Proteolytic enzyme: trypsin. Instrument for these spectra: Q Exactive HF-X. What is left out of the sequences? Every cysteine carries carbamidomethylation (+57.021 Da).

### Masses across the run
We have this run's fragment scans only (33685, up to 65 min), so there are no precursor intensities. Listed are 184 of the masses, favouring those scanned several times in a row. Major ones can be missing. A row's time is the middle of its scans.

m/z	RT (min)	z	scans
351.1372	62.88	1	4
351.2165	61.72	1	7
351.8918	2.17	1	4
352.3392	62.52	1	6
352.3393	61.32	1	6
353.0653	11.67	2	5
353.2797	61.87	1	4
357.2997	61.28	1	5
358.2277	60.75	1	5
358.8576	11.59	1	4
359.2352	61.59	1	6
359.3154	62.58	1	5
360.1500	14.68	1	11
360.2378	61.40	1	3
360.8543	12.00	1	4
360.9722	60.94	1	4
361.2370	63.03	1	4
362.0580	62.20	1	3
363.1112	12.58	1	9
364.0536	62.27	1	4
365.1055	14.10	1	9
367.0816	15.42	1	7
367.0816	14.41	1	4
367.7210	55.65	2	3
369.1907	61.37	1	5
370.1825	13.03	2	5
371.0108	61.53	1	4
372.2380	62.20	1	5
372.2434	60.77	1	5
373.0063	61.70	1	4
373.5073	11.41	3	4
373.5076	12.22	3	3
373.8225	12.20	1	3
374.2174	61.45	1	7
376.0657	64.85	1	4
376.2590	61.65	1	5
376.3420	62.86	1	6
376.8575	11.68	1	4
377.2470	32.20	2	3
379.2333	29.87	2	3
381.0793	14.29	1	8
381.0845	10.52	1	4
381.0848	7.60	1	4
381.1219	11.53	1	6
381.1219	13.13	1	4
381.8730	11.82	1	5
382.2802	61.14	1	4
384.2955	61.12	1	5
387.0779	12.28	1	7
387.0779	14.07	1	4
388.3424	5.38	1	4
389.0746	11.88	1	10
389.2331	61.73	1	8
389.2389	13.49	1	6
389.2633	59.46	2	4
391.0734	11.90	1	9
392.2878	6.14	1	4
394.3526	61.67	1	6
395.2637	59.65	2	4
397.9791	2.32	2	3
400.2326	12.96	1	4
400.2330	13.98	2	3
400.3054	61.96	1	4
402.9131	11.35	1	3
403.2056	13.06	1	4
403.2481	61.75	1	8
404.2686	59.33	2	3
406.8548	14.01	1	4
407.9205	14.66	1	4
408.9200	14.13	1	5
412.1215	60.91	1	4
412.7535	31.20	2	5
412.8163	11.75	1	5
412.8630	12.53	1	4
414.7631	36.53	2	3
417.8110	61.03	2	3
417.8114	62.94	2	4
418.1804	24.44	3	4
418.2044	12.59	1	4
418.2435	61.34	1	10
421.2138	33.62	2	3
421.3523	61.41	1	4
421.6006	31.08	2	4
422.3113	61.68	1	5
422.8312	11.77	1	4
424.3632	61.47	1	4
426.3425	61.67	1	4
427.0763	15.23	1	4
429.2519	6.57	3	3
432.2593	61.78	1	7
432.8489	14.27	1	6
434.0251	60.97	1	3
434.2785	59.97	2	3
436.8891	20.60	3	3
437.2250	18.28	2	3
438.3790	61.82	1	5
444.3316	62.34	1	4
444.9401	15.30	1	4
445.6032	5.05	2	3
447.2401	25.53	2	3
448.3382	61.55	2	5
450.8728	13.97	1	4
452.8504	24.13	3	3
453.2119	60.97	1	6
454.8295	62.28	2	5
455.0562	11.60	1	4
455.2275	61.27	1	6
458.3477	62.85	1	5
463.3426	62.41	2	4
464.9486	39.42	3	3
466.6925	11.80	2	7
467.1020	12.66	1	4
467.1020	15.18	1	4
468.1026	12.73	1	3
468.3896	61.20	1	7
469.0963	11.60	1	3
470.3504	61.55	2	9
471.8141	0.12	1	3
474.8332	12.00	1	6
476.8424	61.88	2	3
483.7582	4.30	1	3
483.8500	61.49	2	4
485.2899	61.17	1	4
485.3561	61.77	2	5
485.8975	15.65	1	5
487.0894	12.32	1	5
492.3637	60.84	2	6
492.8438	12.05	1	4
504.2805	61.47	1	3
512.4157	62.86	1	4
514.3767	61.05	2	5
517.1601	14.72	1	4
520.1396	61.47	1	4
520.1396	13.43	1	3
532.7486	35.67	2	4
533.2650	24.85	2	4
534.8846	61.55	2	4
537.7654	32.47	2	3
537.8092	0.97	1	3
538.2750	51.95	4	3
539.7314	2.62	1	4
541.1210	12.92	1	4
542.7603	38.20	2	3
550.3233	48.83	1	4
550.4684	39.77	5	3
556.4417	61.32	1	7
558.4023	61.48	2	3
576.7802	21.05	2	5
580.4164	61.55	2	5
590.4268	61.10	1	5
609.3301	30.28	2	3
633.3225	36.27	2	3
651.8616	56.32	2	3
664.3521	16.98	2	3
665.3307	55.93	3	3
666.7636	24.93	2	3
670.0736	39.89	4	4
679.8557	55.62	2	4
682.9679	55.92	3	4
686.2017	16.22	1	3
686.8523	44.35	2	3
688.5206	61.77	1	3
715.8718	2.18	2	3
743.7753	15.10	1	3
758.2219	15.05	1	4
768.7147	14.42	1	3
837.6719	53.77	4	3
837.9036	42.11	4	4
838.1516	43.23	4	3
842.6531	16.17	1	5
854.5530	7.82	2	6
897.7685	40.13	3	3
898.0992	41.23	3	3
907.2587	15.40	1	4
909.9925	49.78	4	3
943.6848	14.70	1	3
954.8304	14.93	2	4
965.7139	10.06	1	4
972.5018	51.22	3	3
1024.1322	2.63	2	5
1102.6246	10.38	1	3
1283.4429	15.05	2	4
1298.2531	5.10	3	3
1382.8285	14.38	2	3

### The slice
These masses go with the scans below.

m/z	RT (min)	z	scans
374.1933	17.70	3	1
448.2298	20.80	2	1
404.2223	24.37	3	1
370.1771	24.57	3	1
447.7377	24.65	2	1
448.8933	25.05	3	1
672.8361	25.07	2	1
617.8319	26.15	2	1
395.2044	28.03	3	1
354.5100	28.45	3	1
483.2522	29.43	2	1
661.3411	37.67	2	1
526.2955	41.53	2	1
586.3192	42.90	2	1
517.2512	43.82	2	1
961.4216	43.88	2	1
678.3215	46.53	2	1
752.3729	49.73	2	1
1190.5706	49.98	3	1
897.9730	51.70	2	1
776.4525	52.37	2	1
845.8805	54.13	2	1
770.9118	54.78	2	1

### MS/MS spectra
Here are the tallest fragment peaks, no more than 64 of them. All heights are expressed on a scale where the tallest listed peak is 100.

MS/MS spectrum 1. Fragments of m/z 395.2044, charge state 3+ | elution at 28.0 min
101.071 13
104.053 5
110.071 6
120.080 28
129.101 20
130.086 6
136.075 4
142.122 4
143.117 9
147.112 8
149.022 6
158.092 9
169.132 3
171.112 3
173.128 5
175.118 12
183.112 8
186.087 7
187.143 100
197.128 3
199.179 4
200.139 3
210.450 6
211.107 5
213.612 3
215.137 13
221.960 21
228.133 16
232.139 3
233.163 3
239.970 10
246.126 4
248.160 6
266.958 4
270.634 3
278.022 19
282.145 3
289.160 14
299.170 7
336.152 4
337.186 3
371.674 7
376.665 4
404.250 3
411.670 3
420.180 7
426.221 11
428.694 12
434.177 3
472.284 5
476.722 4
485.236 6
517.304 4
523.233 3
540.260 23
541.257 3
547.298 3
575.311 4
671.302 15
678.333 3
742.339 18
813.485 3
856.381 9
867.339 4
Fragment annotation: 104.053 [imm(M)], 110.071 [imm(H)], 158.092 [y1-NH3+], 175.118 [y1+], 186.087 [internal NA], 187.143 [a2+], 197.128 [b2-H2O+], 200.139 [internal LN-CO], 213.612 [y4++], 215.137 [b2+], 228.133 [internal LN], 232.139 [y2+], 270.634 [y5++], 289.160 [y3+], 299.170 [internal LNA], 336.152 [y6++], 371.674 [y7++], 420.180 [y8-NH3++], 426.221 [y4+], 428.694 [y8++], 476.722 [y9-NH3++], 485.236 [y9++], 523.233 [y5-NH3+], 540.260 [y5+], 671.302 [y6+], 742.339 [y7+], 856.381 [y8+]
Possible sequences:
1. TLLNAMNHGGR 99%

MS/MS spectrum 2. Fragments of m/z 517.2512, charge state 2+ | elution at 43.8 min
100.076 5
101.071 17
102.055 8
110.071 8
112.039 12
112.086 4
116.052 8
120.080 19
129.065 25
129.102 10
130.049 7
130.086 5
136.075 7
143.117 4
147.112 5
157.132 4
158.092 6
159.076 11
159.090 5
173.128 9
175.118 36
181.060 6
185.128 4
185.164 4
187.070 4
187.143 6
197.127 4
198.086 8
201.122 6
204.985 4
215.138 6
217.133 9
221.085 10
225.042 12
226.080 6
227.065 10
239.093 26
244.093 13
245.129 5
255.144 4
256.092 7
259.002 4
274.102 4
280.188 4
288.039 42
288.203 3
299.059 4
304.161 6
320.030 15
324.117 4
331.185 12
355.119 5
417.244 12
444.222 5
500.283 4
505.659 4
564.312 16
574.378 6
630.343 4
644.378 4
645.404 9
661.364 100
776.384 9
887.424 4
Fragment annotation: 101.071 [imm(Q)], 102.055 [a1+], 112.086 [imm(R-NH3)], 120.080 [imm(F)], 130.049 [b1+], 158.092 [y1-NH3+], 175.118 [y1+], 304.161 [y2+], 331.185 [y5++], 355.119 [b3-H2O+], 417.244 [y3+], 564.312 [y4+], 661.364 [y5+], 776.384 [y6+], 887.424 [y7-NH3+]
Possible sequences:
1. (+42.01)-SQDPFLER 99%

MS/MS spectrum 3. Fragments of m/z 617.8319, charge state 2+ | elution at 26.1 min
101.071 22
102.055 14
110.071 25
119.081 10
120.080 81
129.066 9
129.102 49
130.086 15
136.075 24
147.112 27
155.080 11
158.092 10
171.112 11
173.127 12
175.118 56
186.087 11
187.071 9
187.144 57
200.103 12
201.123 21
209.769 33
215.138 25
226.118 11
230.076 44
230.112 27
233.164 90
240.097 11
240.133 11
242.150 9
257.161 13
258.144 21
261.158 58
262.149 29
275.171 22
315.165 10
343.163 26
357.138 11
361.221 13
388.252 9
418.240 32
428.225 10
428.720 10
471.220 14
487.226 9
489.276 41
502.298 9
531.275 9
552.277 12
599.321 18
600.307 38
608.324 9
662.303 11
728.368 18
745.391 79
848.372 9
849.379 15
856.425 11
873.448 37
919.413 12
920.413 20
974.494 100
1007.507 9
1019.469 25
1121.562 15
Fragment annotation: 101.071 [imm(Q)], 120.080 [imm(F)], 129.066 [internal AG], 158.092 [y1-NH3+], 175.118 [y1+], 200.103 [internal QA], 230.112 [internal TQ], 233.164 [a2+], 261.158 [b2+], 262.149 [y2+], 315.165 [internal AGVS], 361.221 [y3+], 418.240 [y4+], 428.225 [y8-H2O++], 428.720 [y8-NH3++], 489.276 [y5+], 552.277 [y10-H2O++], 599.321 [y6-H2O+], 600.307 [b5-H2O+], 728.368 [b6-H2O+], 745.391 [y7+], 856.425 [b8-H2O+], 873.448 [y8+], 974.494 [y9+], 1121.562 [y10+]
Possible sequences:
1. IFTQQQAGVSR 99%

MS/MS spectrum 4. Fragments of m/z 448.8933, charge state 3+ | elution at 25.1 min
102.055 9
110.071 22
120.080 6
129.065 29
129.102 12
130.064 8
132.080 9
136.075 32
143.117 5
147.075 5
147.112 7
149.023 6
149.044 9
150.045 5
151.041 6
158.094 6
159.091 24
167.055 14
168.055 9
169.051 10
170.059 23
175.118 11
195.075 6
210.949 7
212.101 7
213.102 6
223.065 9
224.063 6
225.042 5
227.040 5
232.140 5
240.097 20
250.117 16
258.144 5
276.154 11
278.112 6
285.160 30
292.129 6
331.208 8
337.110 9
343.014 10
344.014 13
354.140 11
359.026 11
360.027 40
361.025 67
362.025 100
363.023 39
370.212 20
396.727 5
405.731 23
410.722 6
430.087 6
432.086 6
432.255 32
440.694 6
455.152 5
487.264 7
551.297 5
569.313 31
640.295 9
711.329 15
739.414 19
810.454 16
Fragment annotation: 102.055 [a1+], 110.071 [imm(H)], 136.075 [imm(Y)], 158.094 [y1-NH3+], 175.118 [y1+], 232.140 [y2+], 240.097 [b2-H2O+], 258.144 [internal TVG], 276.154 [y5-H2O++], 285.160 [y5++], 292.129 [internal YAG], 331.208 [y3+], 354.140 [b3-H2O+], 370.212 [y7++], 396.727 [y8-H2O++], 405.731 [y8++], 432.255 [y4+], 487.264 [y9++], 551.297 [y5-H2O+], 569.313 [y5+], 739.414 [y7+], 810.454 [y8+]
Possible sequences:
1. EQNYAGIHTVGR 99%

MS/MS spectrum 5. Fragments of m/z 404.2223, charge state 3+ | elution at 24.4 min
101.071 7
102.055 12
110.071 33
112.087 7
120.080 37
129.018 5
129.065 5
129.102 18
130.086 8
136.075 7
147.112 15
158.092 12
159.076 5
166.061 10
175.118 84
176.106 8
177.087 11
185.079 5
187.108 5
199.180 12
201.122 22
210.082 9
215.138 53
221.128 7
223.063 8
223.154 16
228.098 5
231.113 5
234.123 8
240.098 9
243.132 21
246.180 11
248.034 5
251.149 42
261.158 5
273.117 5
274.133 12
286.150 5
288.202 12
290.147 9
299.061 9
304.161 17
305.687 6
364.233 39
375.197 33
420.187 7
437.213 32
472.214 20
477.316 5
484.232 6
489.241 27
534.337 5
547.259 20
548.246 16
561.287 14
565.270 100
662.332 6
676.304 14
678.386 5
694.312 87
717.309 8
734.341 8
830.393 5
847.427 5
Fragment annotation: 102.055 [imm(E)], 110.071 [imm(H)], 112.087 [imm(R-NH3)], 158.092 [y1-NH3+], 175.118 [y1+], 199.180 [a2+], 286.150 [y2-H2O+], 304.161 [y2+], 364.233 [b3+], 375.197 [y3+], 472.214 [y4-NH3+], 477.316 [b4+], 484.232 [y9-NH3++], 489.241 [y4+], 534.337 [b5+], 717.309 [y7-NH3+], 734.341 [y7+], 830.393 [y8-NH3+], 847.427 [y8+]
Possible sequences:
1. IIHIGSTNAER 90%
2. IHIIGSTNAER 5%
Two adjacent residues could be the other way round.

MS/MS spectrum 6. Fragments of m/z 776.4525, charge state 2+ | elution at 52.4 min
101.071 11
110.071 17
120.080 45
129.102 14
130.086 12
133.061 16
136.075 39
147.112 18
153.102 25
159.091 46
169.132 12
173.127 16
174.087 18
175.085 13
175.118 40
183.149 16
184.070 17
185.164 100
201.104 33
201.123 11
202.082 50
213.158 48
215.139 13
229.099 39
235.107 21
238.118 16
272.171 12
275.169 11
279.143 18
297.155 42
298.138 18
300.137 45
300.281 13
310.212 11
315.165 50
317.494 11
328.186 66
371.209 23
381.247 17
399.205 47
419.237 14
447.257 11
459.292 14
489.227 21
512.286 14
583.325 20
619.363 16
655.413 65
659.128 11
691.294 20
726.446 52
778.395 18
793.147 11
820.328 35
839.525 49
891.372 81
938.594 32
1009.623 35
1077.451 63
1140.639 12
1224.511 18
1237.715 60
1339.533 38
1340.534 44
Fragment annotation: 101.071 [imm(Q)], 129.102 [y1-H2O+], 130.086 [y1-NH3+], 147.112 [y1+], 174.087 [a2+], 184.070 [b2-H2O+], 202.082 [b2+], 275.169 [y2+], 297.155 [b3-H2O+], 298.138 [b3-NH3+], 300.137 [internal PMA], 310.212 [internal PVL], 315.165 [b3+], 381.247 [internal VIAP], 399.205 [internal PMAV], 459.292 [y4+], 512.286 [internal PMAVI], 583.325 [internal PMAVIA], 619.363 [y12++], 655.413 [y6+], 726.446 [y7+], 839.525 [y8+], 938.594 [y9+], 1009.623 [y10+], 1237.715 [y12+]
Possible sequences:
1. NSLPMAVIAPVLAQK 99%

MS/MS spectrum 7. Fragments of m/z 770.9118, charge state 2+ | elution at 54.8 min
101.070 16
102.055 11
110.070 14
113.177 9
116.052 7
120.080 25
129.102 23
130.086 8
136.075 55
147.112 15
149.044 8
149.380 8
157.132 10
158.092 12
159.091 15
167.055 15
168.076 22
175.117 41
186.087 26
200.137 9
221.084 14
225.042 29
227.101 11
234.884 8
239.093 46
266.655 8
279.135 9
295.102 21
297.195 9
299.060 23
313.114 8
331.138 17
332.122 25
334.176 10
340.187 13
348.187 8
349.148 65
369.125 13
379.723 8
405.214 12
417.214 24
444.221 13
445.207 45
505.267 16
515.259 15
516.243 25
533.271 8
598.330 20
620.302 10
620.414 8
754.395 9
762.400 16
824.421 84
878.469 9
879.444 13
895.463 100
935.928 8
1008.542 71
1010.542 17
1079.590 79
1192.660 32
Fragment annotation: 101.070 [a1+], 102.055 [imm(E)], 120.080 [imm(F)], 136.075 [imm(Y)], 158.092 [a2+], 168.076 [b2-H2O+], 175.117 [y1+], 186.087 [b2+], 227.101 [internal PE], 331.138 [b3-H2O+], 332.122 [b3-NH3+], 334.176 [internal GYL], 348.187 [internal YLA], 349.148 [b3+], 444.221 [b4-H2O+], 445.207 [b4-NH3+], 515.259 [b5-H2O+], 516.243 [b5-NH3+], 533.271 [b5+], 598.330 [y4+], 762.400 [p-NH3++], 824.421 [y6+], 895.463 [y7+], 1008.542 [y8+], 1079.590 [y9+], 1192.660 [y10+]
Possible sequences:
1. QGYLAIAPELYFR 99%

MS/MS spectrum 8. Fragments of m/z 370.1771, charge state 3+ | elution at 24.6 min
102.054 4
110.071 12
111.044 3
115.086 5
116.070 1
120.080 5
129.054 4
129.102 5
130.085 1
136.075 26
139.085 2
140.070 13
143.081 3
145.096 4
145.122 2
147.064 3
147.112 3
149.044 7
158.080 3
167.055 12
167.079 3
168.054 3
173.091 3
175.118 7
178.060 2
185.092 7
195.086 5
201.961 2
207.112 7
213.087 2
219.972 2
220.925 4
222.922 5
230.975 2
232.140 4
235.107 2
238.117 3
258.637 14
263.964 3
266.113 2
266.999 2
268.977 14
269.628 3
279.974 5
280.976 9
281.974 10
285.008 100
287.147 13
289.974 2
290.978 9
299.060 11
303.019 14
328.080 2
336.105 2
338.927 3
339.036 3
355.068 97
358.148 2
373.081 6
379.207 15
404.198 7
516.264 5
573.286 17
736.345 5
Fragment annotation: 102.054 [a1+], 110.071 [imm(H)], 120.080 [imm(F)], 136.075 [imm(Y)], 175.118 [y1+], 213.087 [b2-H2O+], 232.140 [y2+], 258.637 [y4++], 287.147 [y5++], 358.148 [internal YGH], 379.207 [y3+], 404.198 [y7++], 516.264 [y4+], 573.286 [y5+], 736.345 [y6+]
Possible sequences:
1. ETAAYGHFGR 99%

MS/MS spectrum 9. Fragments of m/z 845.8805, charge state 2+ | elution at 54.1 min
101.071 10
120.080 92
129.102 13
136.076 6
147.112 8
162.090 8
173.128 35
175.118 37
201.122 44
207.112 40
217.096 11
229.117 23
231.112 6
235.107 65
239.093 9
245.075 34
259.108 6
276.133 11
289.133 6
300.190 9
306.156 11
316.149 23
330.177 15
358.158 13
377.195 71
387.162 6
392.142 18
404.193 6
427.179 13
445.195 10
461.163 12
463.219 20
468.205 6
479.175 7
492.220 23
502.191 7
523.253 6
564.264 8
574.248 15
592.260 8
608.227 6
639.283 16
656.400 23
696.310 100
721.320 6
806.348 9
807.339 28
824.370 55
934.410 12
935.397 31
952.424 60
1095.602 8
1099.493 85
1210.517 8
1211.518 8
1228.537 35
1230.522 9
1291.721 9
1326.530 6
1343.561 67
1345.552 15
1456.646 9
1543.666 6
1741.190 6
Fragment annotation: 101.071 [imm(Q)], 120.080 [imm(F)], 173.128 [internal SI-CO], 175.118 [y1+], 201.122 [internal SI], 207.112 [a2+], 217.096 [b2-H2O+], 229.117 [internal ID], 235.107 [b2+], 245.075 [internal DE], 276.133 [internal FQ], 289.133 [y2-NH3+], 306.156 [y2+], 316.149 [internal SID], 330.177 [b3-H2O+], 358.158 [internal IDE], 377.195 [y3+], 392.142 [internal DEF], 404.193 [internal FQQ], 463.219 [b4+], 468.205 [y8-NH3++], 492.220 [y4+], 564.264 [a5+], 574.248 [b5-H2O+], 592.260 [b5+], 639.283 [y5+], 696.310 [y6+], 721.320 [b6-H2O+], 807.339 [y7-NH3+], 824.370 [y7+], 934.410 [y8-H2O+], 935.397 [y8-NH3+], 952.424 [y8+], 1099.493 [y9+], 1210.517 [y10-H2O+], 1211.518 [y10-NH3+], 1228.537 [y10+], 1326.530 [y11-NH3+], 1343.561 [y11+], 1456.646 [y12+], 1543.666 [y13+]
Possible sequences:
1. FSIDEFQQGFDAMR 99%

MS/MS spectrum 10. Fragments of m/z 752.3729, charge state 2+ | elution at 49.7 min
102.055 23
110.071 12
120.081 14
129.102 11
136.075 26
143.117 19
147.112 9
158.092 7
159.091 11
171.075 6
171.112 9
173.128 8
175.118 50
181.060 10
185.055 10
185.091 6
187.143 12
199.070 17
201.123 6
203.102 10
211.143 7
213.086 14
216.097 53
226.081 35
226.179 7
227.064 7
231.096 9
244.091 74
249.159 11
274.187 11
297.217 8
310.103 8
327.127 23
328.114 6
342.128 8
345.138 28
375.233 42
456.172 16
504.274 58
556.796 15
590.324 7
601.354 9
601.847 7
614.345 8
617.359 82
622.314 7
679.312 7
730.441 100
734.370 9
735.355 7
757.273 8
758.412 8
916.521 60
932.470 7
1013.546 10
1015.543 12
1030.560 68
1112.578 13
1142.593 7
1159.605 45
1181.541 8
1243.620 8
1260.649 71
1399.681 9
Fragment annotation: 102.055 [imm(E)], 158.092 [y1-NH3+], 159.091 [imm(W)], 173.128 [internal TV-CO], 175.118 [y1+], 201.123 [internal TV], 203.102 [internal ET-CO], 213.086 [internal ET-H2O], 216.097 [a2+], 226.081 [b2-H2O+], 227.064 [b2-NH3+], 231.096 [internal ET], 244.091 [b2+], 274.187 [y2+], 327.127 [b3-H2O+], 328.114 [b3-NH3+], 345.138 [b3+], 375.233 [y3+], 456.172 [b4-H2O+], 504.274 [y4+], 617.359 [y5+], 622.314 [y10-NH3++], 730.441 [y6+], 757.273 [b6-NH3+], 916.521 [y7+], 1030.560 [y8+], 1159.605 [y9+], 1243.620 [y10-NH3+], 1260.649 [y10+]
Possible sequences:
1. NETENWLLETVR 99%

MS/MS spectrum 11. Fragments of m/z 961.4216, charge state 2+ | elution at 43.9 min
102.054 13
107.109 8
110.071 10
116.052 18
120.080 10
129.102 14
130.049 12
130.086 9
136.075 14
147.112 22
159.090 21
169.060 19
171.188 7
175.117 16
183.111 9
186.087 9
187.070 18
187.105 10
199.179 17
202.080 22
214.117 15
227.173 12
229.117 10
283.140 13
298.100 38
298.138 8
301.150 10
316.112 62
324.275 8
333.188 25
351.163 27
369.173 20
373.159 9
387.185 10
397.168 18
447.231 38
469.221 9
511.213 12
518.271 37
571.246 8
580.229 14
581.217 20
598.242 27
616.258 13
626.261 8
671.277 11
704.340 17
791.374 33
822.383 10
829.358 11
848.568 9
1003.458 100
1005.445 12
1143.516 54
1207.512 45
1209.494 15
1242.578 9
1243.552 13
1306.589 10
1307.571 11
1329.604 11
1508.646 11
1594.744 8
Fragment annotation: 102.054 [a1+], 129.102 [y1-H2O+], 130.086 [y1-NH3+], 147.112 [y1+], 159.090 [imm(W)], 169.060 [b2-H2O+], 186.087 [internal AN], 187.070 [b2+], 187.105 [internal SV], 202.080 [internal NS], 214.117 [internal VN], 229.117 [internal EV], 283.140 [internal VNS-H2O], 298.100 [b3-H2O+], 301.150 [internal VNS], 316.112 [b3+], 333.188 [y2+], 397.168 [b4-H2O+], 447.231 [y3+], 511.213 [b5-H2O+], 518.271 [y4+], 598.242 [b6-H2O+], 616.258 [b6+], 671.277 [internal PDSWAN], 704.340 [y5+], 791.374 [y6+], 1003.458 [y8+], 1143.516 [y10-CH4SO+], 1207.512 [y10+], 1242.578 [y11-CH4SO+], 1306.589 [y11+]
Possible sequences:
1. EGEVNSVGM(+15.99)PDSWANWK 99%

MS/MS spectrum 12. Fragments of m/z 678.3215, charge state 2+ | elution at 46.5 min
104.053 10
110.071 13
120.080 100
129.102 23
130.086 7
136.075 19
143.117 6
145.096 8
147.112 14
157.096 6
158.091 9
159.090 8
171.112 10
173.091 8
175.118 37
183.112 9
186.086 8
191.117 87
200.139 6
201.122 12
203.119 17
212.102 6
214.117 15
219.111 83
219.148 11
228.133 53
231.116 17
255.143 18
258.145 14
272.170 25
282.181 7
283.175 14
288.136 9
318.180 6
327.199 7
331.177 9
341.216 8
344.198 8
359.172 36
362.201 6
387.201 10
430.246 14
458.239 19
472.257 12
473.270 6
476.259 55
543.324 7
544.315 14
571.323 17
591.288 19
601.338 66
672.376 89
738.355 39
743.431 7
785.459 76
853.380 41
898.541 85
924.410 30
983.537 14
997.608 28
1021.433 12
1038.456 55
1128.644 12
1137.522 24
Fragment annotation: 120.080 [imm(F)], 158.091 [y1-NH3+], 175.118 [y1+], 186.086 [internal NA], 191.117 [a2+], 214.117 [internal VN], 219.111 [b2+], 255.143 [y2-NH3+], 272.170 [y2+], 318.180 [b3+], 476.259 [y4+], 591.288 [y5+], 738.355 [y6+], 853.380 [y7+], 924.410 [y8+], 1021.433 [y9-NH3+], 1038.456 [y9+], 1137.522 [y10+]
Possible sequences:
1. AFVNADFDGFPR 99%

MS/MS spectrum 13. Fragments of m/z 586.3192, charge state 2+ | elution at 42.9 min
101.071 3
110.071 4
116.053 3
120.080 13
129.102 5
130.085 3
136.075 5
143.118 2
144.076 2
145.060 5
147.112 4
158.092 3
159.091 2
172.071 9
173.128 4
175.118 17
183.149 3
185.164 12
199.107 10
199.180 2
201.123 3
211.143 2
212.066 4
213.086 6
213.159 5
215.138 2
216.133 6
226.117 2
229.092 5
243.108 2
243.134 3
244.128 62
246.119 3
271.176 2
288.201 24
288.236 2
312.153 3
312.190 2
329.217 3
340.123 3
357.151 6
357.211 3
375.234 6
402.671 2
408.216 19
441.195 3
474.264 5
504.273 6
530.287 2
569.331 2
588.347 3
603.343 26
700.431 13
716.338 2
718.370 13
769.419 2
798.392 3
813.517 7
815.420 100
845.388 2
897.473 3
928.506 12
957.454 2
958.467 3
Fragment annotation: 145.060 [b2+], 158.092 [y1-NH3+], 173.128 [internal SL-CO], 175.118 [y1+], 183.149 [internal LP-CO], 185.164 [internal VL-CO], 201.123 [internal SL], 211.143 [internal LP], 213.086 [internal PD], 213.159 [internal VL], 216.133 [a3+], 226.117 [b3-H2O+], 244.128 [b3+], 271.176 [y2-NH3+], 288.201 [y2+], 312.153 [internal PDV], 329.217 [a4+], 357.211 [b4+], 375.234 [y3+], 408.216 [y7++], 441.195 [internal PDVE], 504.273 [y4+], 603.343 [y5+], 718.370 [y6+], 798.392 [y7-NH3+], 815.420 [y7+], 928.506 [y8+]
Possible sequences:
1. SGVLPDVESLR 99%

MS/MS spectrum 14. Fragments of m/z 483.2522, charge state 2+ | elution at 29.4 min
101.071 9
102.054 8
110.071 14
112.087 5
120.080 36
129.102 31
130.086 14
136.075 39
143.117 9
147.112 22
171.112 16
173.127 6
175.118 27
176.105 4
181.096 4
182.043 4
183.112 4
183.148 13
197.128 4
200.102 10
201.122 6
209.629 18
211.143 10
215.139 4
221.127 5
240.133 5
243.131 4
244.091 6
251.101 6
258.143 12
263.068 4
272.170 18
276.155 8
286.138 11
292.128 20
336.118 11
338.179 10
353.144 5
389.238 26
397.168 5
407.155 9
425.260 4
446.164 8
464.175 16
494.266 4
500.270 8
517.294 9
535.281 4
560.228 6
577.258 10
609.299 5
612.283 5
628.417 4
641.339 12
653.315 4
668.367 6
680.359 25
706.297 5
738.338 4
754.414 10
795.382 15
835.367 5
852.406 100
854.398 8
Fragment annotation: 101.071 [imm(Q)], 102.054 [imm(E)], 129.102 [y1-H2O+], 130.086 [y1-NH3+], 136.075 [imm(Y)], 143.117 [a2+], 147.112 [y1+], 171.112 [b2+], 215.139 [internal LE-CO], 243.131 [internal LE], 258.143 [a3+], 276.155 [y2+], 286.138 [b3+], 292.128 [internal YQ], 336.118 [internal GDY], 389.238 [y3+], 407.155 [internal DYQ], 464.175 [internal GDYQ], 500.270 [y4-NH3+], 517.294 [y4+], 560.228 [b5-NH3+], 577.258 [b5+], 680.359 [y5+], 795.382 [y6+], 852.406 [y7+]
Possible sequences:
1. IGDYQLEK 99%

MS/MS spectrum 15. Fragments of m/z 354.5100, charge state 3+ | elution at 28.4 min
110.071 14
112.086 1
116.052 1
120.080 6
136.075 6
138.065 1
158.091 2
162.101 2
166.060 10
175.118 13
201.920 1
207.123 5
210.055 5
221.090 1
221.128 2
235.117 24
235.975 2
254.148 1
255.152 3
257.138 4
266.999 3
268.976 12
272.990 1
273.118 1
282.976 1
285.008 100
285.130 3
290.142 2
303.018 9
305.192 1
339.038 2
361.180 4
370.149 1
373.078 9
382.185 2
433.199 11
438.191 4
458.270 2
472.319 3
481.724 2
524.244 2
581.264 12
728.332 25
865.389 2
Fragment annotation: 110.071 [imm(H)], 112.086 [imm(R-NH3)], 120.080 [imm(F)], 136.075 [imm(Y)], 158.091 [y1-NH3+], 175.118 [y1+], 273.118 [y2-NH3+], 290.142 [y2+], 361.180 [y3+], 382.185 [internal PHF], 433.199 [y7++], 481.724 [y8++], 524.244 [y4+], 581.264 [y5+], 728.332 [y6+], 865.389 [y7+]
Possible sequences:
1. VPHFGYADR 99%

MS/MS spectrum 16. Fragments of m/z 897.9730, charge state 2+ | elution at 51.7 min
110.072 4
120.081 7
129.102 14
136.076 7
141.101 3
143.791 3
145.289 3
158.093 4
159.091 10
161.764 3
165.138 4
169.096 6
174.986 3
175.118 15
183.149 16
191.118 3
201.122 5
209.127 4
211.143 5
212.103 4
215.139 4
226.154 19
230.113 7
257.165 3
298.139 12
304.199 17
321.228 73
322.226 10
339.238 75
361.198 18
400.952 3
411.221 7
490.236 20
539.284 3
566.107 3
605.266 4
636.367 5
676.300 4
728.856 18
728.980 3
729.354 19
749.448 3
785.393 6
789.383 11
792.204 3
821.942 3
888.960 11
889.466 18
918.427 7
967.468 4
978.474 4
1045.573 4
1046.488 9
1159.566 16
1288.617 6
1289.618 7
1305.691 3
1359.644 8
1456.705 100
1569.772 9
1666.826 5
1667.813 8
Fragment annotation: 141.101 [internal PA-CO], 158.093 [y1-NH3+], 159.091 [imm(W)], 169.096 [internal PA], 175.118 [y1+], 183.149 [internal PI-CO], 209.127 [b2-NH3+], 211.143 [internal PI], 226.154 [b2+], 298.139 [internal PAE], 321.228 [b3-H2O+], 339.238 [b3+], 361.198 [y2+], 411.221 [internal IPAE], 490.236 [y3+], 605.266 [y4+], 636.367 [b6+], 676.300 [y5+], 728.856 [y12++], 729.354 [y12++ isotope], 749.448 [b7+], 785.393 [y13++], 789.383 [y6+], 888.960 [p-H2O++], 889.466 [p-NH3++], 918.427 [y7+], 1046.488 [y8+], 1159.566 [y9+], 1288.617 [y10+], 1289.618 [y10+ isotope], 1305.691 [b12+], 1359.644 [y11+], 1456.705 [y12+], 1569.772 [y13+], 1666.826 [y14+]
Possible sequences:
1. KPIPAELQELADEWR 99%

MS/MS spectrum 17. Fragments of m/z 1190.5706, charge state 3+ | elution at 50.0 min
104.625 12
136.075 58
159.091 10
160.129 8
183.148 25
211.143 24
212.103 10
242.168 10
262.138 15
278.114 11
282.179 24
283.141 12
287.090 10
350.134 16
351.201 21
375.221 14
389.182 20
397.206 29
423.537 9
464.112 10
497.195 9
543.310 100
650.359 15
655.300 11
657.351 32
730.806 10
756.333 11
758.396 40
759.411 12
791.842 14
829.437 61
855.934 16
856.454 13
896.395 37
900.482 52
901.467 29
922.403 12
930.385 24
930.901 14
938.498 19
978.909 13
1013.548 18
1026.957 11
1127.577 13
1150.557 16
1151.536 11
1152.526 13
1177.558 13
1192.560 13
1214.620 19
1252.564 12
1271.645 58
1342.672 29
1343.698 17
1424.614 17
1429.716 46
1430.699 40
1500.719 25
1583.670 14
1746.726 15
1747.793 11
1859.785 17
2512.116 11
Fragment annotation: 136.075 [imm(Y)], 159.091 [imm(W)], 183.148 [internal PL-CO], 211.143 [internal PL], 212.103 [internal NP], 262.138 [y2+], 278.114 [internal YN], 282.179 [internal PLA], 350.134 [b3+], 375.221 [y3+], 397.206 [internal PALD], 497.195 [b4+], 543.310 [y5+], 655.300 [b12++], 657.351 [y6+], 756.333 [b14++], 758.396 [y7+], 791.842 [b15++], 829.437 [y8+], 855.934 [y18++], 896.395 [b7+], 900.482 [y9+], 930.385 [b17++], 978.909 [b18++], 1013.548 [y10+], 1026.957 [b19-NH3++], 1127.577 [y11+], 1150.557 [y24-H2O++], 1151.536 [b10+], 1214.620 [y12+], 1252.564 [b11+], 1271.645 [y13+], 1342.672 [y14+], 1424.614 [b13+], 1429.716 [y15+], 1859.785 [b17+]
Possible sequences:
1. ADYFWGRPSATGDSAYNPLASAGSNLAATNPALDK 99%

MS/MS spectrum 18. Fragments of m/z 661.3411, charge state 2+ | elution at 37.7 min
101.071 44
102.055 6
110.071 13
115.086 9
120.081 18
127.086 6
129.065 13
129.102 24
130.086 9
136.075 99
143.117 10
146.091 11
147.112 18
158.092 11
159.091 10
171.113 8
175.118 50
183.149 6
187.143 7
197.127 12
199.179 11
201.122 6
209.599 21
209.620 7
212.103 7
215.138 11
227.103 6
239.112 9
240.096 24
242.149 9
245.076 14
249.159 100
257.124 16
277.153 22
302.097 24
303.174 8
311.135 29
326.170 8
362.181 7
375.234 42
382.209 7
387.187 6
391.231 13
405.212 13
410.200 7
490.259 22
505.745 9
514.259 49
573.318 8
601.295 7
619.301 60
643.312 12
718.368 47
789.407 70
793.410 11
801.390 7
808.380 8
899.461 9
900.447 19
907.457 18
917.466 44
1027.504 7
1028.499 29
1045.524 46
Fragment annotation: 101.071 [imm(Q)], 102.055 [imm(E)], 136.075 [imm(Y)], 143.117 [internal AV-CO], 158.092 [y1-NH3+], 171.113 [internal AV], 175.118 [y1+], 201.122 [internal SL], 242.149 [internal IQ], 245.076 [internal ED], 249.159 [a2+], 257.124 [internal QQ], 277.153 [b2+], 375.234 [y3+], 405.212 [b3+], 490.259 [y4+], 514.259 [y9-H2O++], 601.295 [y5-H2O+], 619.301 [y5+], 718.368 [y6+], 789.407 [y7+], 899.461 [y8-H2O+], 900.447 [y8-NH3+], 917.466 [y8+], 1027.504 [y9-H2O+], 1028.499 [y9-NH3+], 1045.524 [y9+]
Possible sequences:
1. YIQQAVEDSLR 99%

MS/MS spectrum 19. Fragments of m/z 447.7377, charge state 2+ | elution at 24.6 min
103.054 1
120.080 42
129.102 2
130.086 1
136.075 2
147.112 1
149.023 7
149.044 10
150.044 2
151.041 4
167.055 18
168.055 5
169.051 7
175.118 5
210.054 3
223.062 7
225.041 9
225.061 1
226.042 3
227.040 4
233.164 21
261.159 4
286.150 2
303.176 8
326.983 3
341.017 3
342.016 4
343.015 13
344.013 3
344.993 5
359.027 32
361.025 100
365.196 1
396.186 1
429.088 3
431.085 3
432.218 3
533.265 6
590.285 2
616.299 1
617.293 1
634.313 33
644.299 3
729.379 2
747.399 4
Fragment annotation: 120.080 [imm(F)], 175.118 [y1+], 233.164 [a2+], 261.159 [b2+], 286.150 [y2-NH3+], 303.176 [y2+], 365.196 [y6-H2O++], 432.218 [y3+], 533.265 [y4+], 616.299 [y5-H2O+], 634.313 [y5+], 729.379 [y6-H2O+], 747.399 [y6+]
Possible sequences:
1. FLTTEQR 99%

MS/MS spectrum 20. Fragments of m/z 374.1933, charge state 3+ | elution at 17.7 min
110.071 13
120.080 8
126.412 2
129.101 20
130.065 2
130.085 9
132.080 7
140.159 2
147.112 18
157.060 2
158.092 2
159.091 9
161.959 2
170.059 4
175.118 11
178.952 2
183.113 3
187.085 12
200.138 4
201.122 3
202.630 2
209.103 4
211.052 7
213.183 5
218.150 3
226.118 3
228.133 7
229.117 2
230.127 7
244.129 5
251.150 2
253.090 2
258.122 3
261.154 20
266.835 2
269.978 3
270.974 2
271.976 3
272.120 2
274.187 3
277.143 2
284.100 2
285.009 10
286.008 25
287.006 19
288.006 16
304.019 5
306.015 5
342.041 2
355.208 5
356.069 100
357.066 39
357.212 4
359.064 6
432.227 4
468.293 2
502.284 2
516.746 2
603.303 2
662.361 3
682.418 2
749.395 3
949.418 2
Fragment annotation: 110.071 [imm(H)], 129.101 [y1-H2O+], 130.085 [y1-NH3+], 147.112 [y1+], 159.091 [imm(W)], 200.138 [y2-H2O+], 201.122 [y2-NH3+], 218.150 [y2+], 230.127 [a2+], 258.122 [b2+], 355.208 [y3+], 432.227 [y8++], 468.293 [y4+], 516.746 [y9-NH3++], 662.361 [y6+], 749.395 [y7+]
Possible sequences:
1. AWNSGHLHAK 99%

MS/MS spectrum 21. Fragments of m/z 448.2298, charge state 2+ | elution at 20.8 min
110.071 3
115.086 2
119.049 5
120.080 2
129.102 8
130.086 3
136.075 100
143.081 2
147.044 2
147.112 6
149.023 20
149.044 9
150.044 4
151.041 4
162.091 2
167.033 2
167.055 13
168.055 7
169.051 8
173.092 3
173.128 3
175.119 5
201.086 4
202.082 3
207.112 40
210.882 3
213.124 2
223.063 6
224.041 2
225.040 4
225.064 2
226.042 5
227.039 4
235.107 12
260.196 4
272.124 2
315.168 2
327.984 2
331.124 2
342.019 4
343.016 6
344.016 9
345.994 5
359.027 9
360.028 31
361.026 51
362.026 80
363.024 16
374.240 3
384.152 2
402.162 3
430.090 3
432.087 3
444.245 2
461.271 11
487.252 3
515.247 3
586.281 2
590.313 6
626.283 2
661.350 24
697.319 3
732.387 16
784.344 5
Fragment annotation: 129.102 [y1-H2O+], 130.086 [y1-NH3+], 136.075 [imm(Y)], 147.112 [y1+], 207.112 [a2+], 235.107 [b2+], 260.196 [y2+], 272.124 [internal AAE], 315.168 [internal SNL], 331.124 [internal ESN], 374.240 [y3+], 402.162 [internal AESN], 444.245 [y4-NH3+], 461.271 [y4+], 590.313 [y5+], 661.350 [y6+], 732.387 [y7+]
Possible sequences:
1. YAAESNLK 99%

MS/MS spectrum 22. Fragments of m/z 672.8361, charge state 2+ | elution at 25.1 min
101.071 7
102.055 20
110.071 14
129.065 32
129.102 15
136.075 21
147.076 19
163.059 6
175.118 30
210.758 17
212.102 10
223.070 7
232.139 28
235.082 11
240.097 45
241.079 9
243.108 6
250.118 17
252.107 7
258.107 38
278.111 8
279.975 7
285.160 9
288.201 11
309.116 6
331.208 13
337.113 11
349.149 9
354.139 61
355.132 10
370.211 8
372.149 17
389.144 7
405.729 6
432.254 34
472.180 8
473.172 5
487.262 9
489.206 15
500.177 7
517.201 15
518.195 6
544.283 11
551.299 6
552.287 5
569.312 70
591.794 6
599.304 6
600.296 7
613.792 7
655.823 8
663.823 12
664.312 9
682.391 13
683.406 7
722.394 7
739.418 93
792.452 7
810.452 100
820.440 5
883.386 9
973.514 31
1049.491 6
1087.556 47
The same neutral mass as scan 4, in a different charge state and at about the same time. Shared peaks include that scan's y3+, y4+, y5+, y7+, y7++, y8+, y8++ and y9++.
Fragment annotation: 101.071 [imm(Q)], 102.055 [a1+], 110.071 [imm(H)], 129.065 [internal AG], 136.075 [imm(Y)], 175.118 [y1+], 232.139 [y2+], 240.097 [b2-H2O+], 241.079 [b2-NH3+], 243.108 [internal QN], 250.118 [internal NY-CO], 258.107 [b2+], 278.111 [internal NY], 331.208 [y3+], 349.149 [internal NYA], 354.139 [b3-H2O+], 370.211 [y7++], 372.149 [b3+], 405.729 [y8++], 432.254 [y4+], 487.262 [y9++], 517.201 [b4-H2O+], 544.283 [y10++], 551.299 [y5-H2O+], 552.287 [y5-NH3+], 569.312 [y5+], 599.304 [y11-H2O++], 663.823 [p-H2O++], 664.312 [p-NH3++], 682.391 [y6+], 722.394 [y7-NH3+], 739.418 [y7+], 792.452 [y8-H2O+], 810.452 [y8+], 973.514 [y9+], 1087.556 [y10+]
Possible sequences:
1. EQNYAGIHTVGR 99%

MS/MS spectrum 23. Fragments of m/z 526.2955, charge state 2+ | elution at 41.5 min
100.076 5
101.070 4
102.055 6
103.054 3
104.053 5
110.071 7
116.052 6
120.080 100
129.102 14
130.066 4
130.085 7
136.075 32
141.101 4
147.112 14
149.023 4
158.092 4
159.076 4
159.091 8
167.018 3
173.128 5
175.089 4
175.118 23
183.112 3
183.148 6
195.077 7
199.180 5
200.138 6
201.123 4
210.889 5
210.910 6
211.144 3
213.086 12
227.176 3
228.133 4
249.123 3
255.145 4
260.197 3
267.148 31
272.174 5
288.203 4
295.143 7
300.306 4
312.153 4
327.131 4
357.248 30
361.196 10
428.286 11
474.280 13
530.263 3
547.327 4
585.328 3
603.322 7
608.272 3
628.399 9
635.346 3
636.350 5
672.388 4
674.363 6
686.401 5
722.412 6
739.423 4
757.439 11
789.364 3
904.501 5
Fragment annotation: 102.055 [imm(E)], 120.080 [imm(F)], 129.102 [y1-H2O+], 130.085 [y1-NH3+], 147.112 [y1+], 173.128 [internal TV-CO], 183.112 [internal TV-H2O], 183.148 [internal PL-CO], 201.123 [internal TV], 211.144 [internal PL], 260.197 [y2+], 267.148 [a2+], 295.143 [b2+], 357.248 [y3+], 428.286 [y4+], 628.399 [y6+], 739.423 [y7-H2O+], 757.439 [y7+], 904.501 [y8+]
Possible sequences:
1. FFETVAPLK 99%

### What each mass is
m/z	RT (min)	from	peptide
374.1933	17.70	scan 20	AWNSGHLHAK
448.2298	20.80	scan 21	YAAESNLK
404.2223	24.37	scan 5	IIHIGSTNAER
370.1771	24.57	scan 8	ETAAYGHFGR
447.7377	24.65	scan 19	FLTTEQR
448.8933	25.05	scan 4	EQNYAGIHTVGR
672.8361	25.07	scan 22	EQNYAGIHTVGR
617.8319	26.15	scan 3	IFTQQQAGVSR
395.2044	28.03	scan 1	TLLNAMNHGGR
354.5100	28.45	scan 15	VPHFGYADR
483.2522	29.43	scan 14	IGDYQLEK
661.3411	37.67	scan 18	YIQQAVEDSLR
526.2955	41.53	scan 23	FFETVAPLK
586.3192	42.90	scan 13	SGVLPDVESLR
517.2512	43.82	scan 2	(+42.01)-SQDPFLER
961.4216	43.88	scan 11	EGEVNSVGM(+15.99)PDSWANWK
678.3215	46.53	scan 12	AFVNADFDGFPR
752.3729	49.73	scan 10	NETENWLLETVR
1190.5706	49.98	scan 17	ADYFWGRPSATGDSAYNPLASAGSNLAATNPALDK
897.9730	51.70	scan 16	KPIPAELQELADEWR
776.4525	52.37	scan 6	NSLPMAVIAPVLAQK
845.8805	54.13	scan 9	FSIDEFQQGFDAMR
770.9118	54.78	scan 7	QGYLAIAPELYFR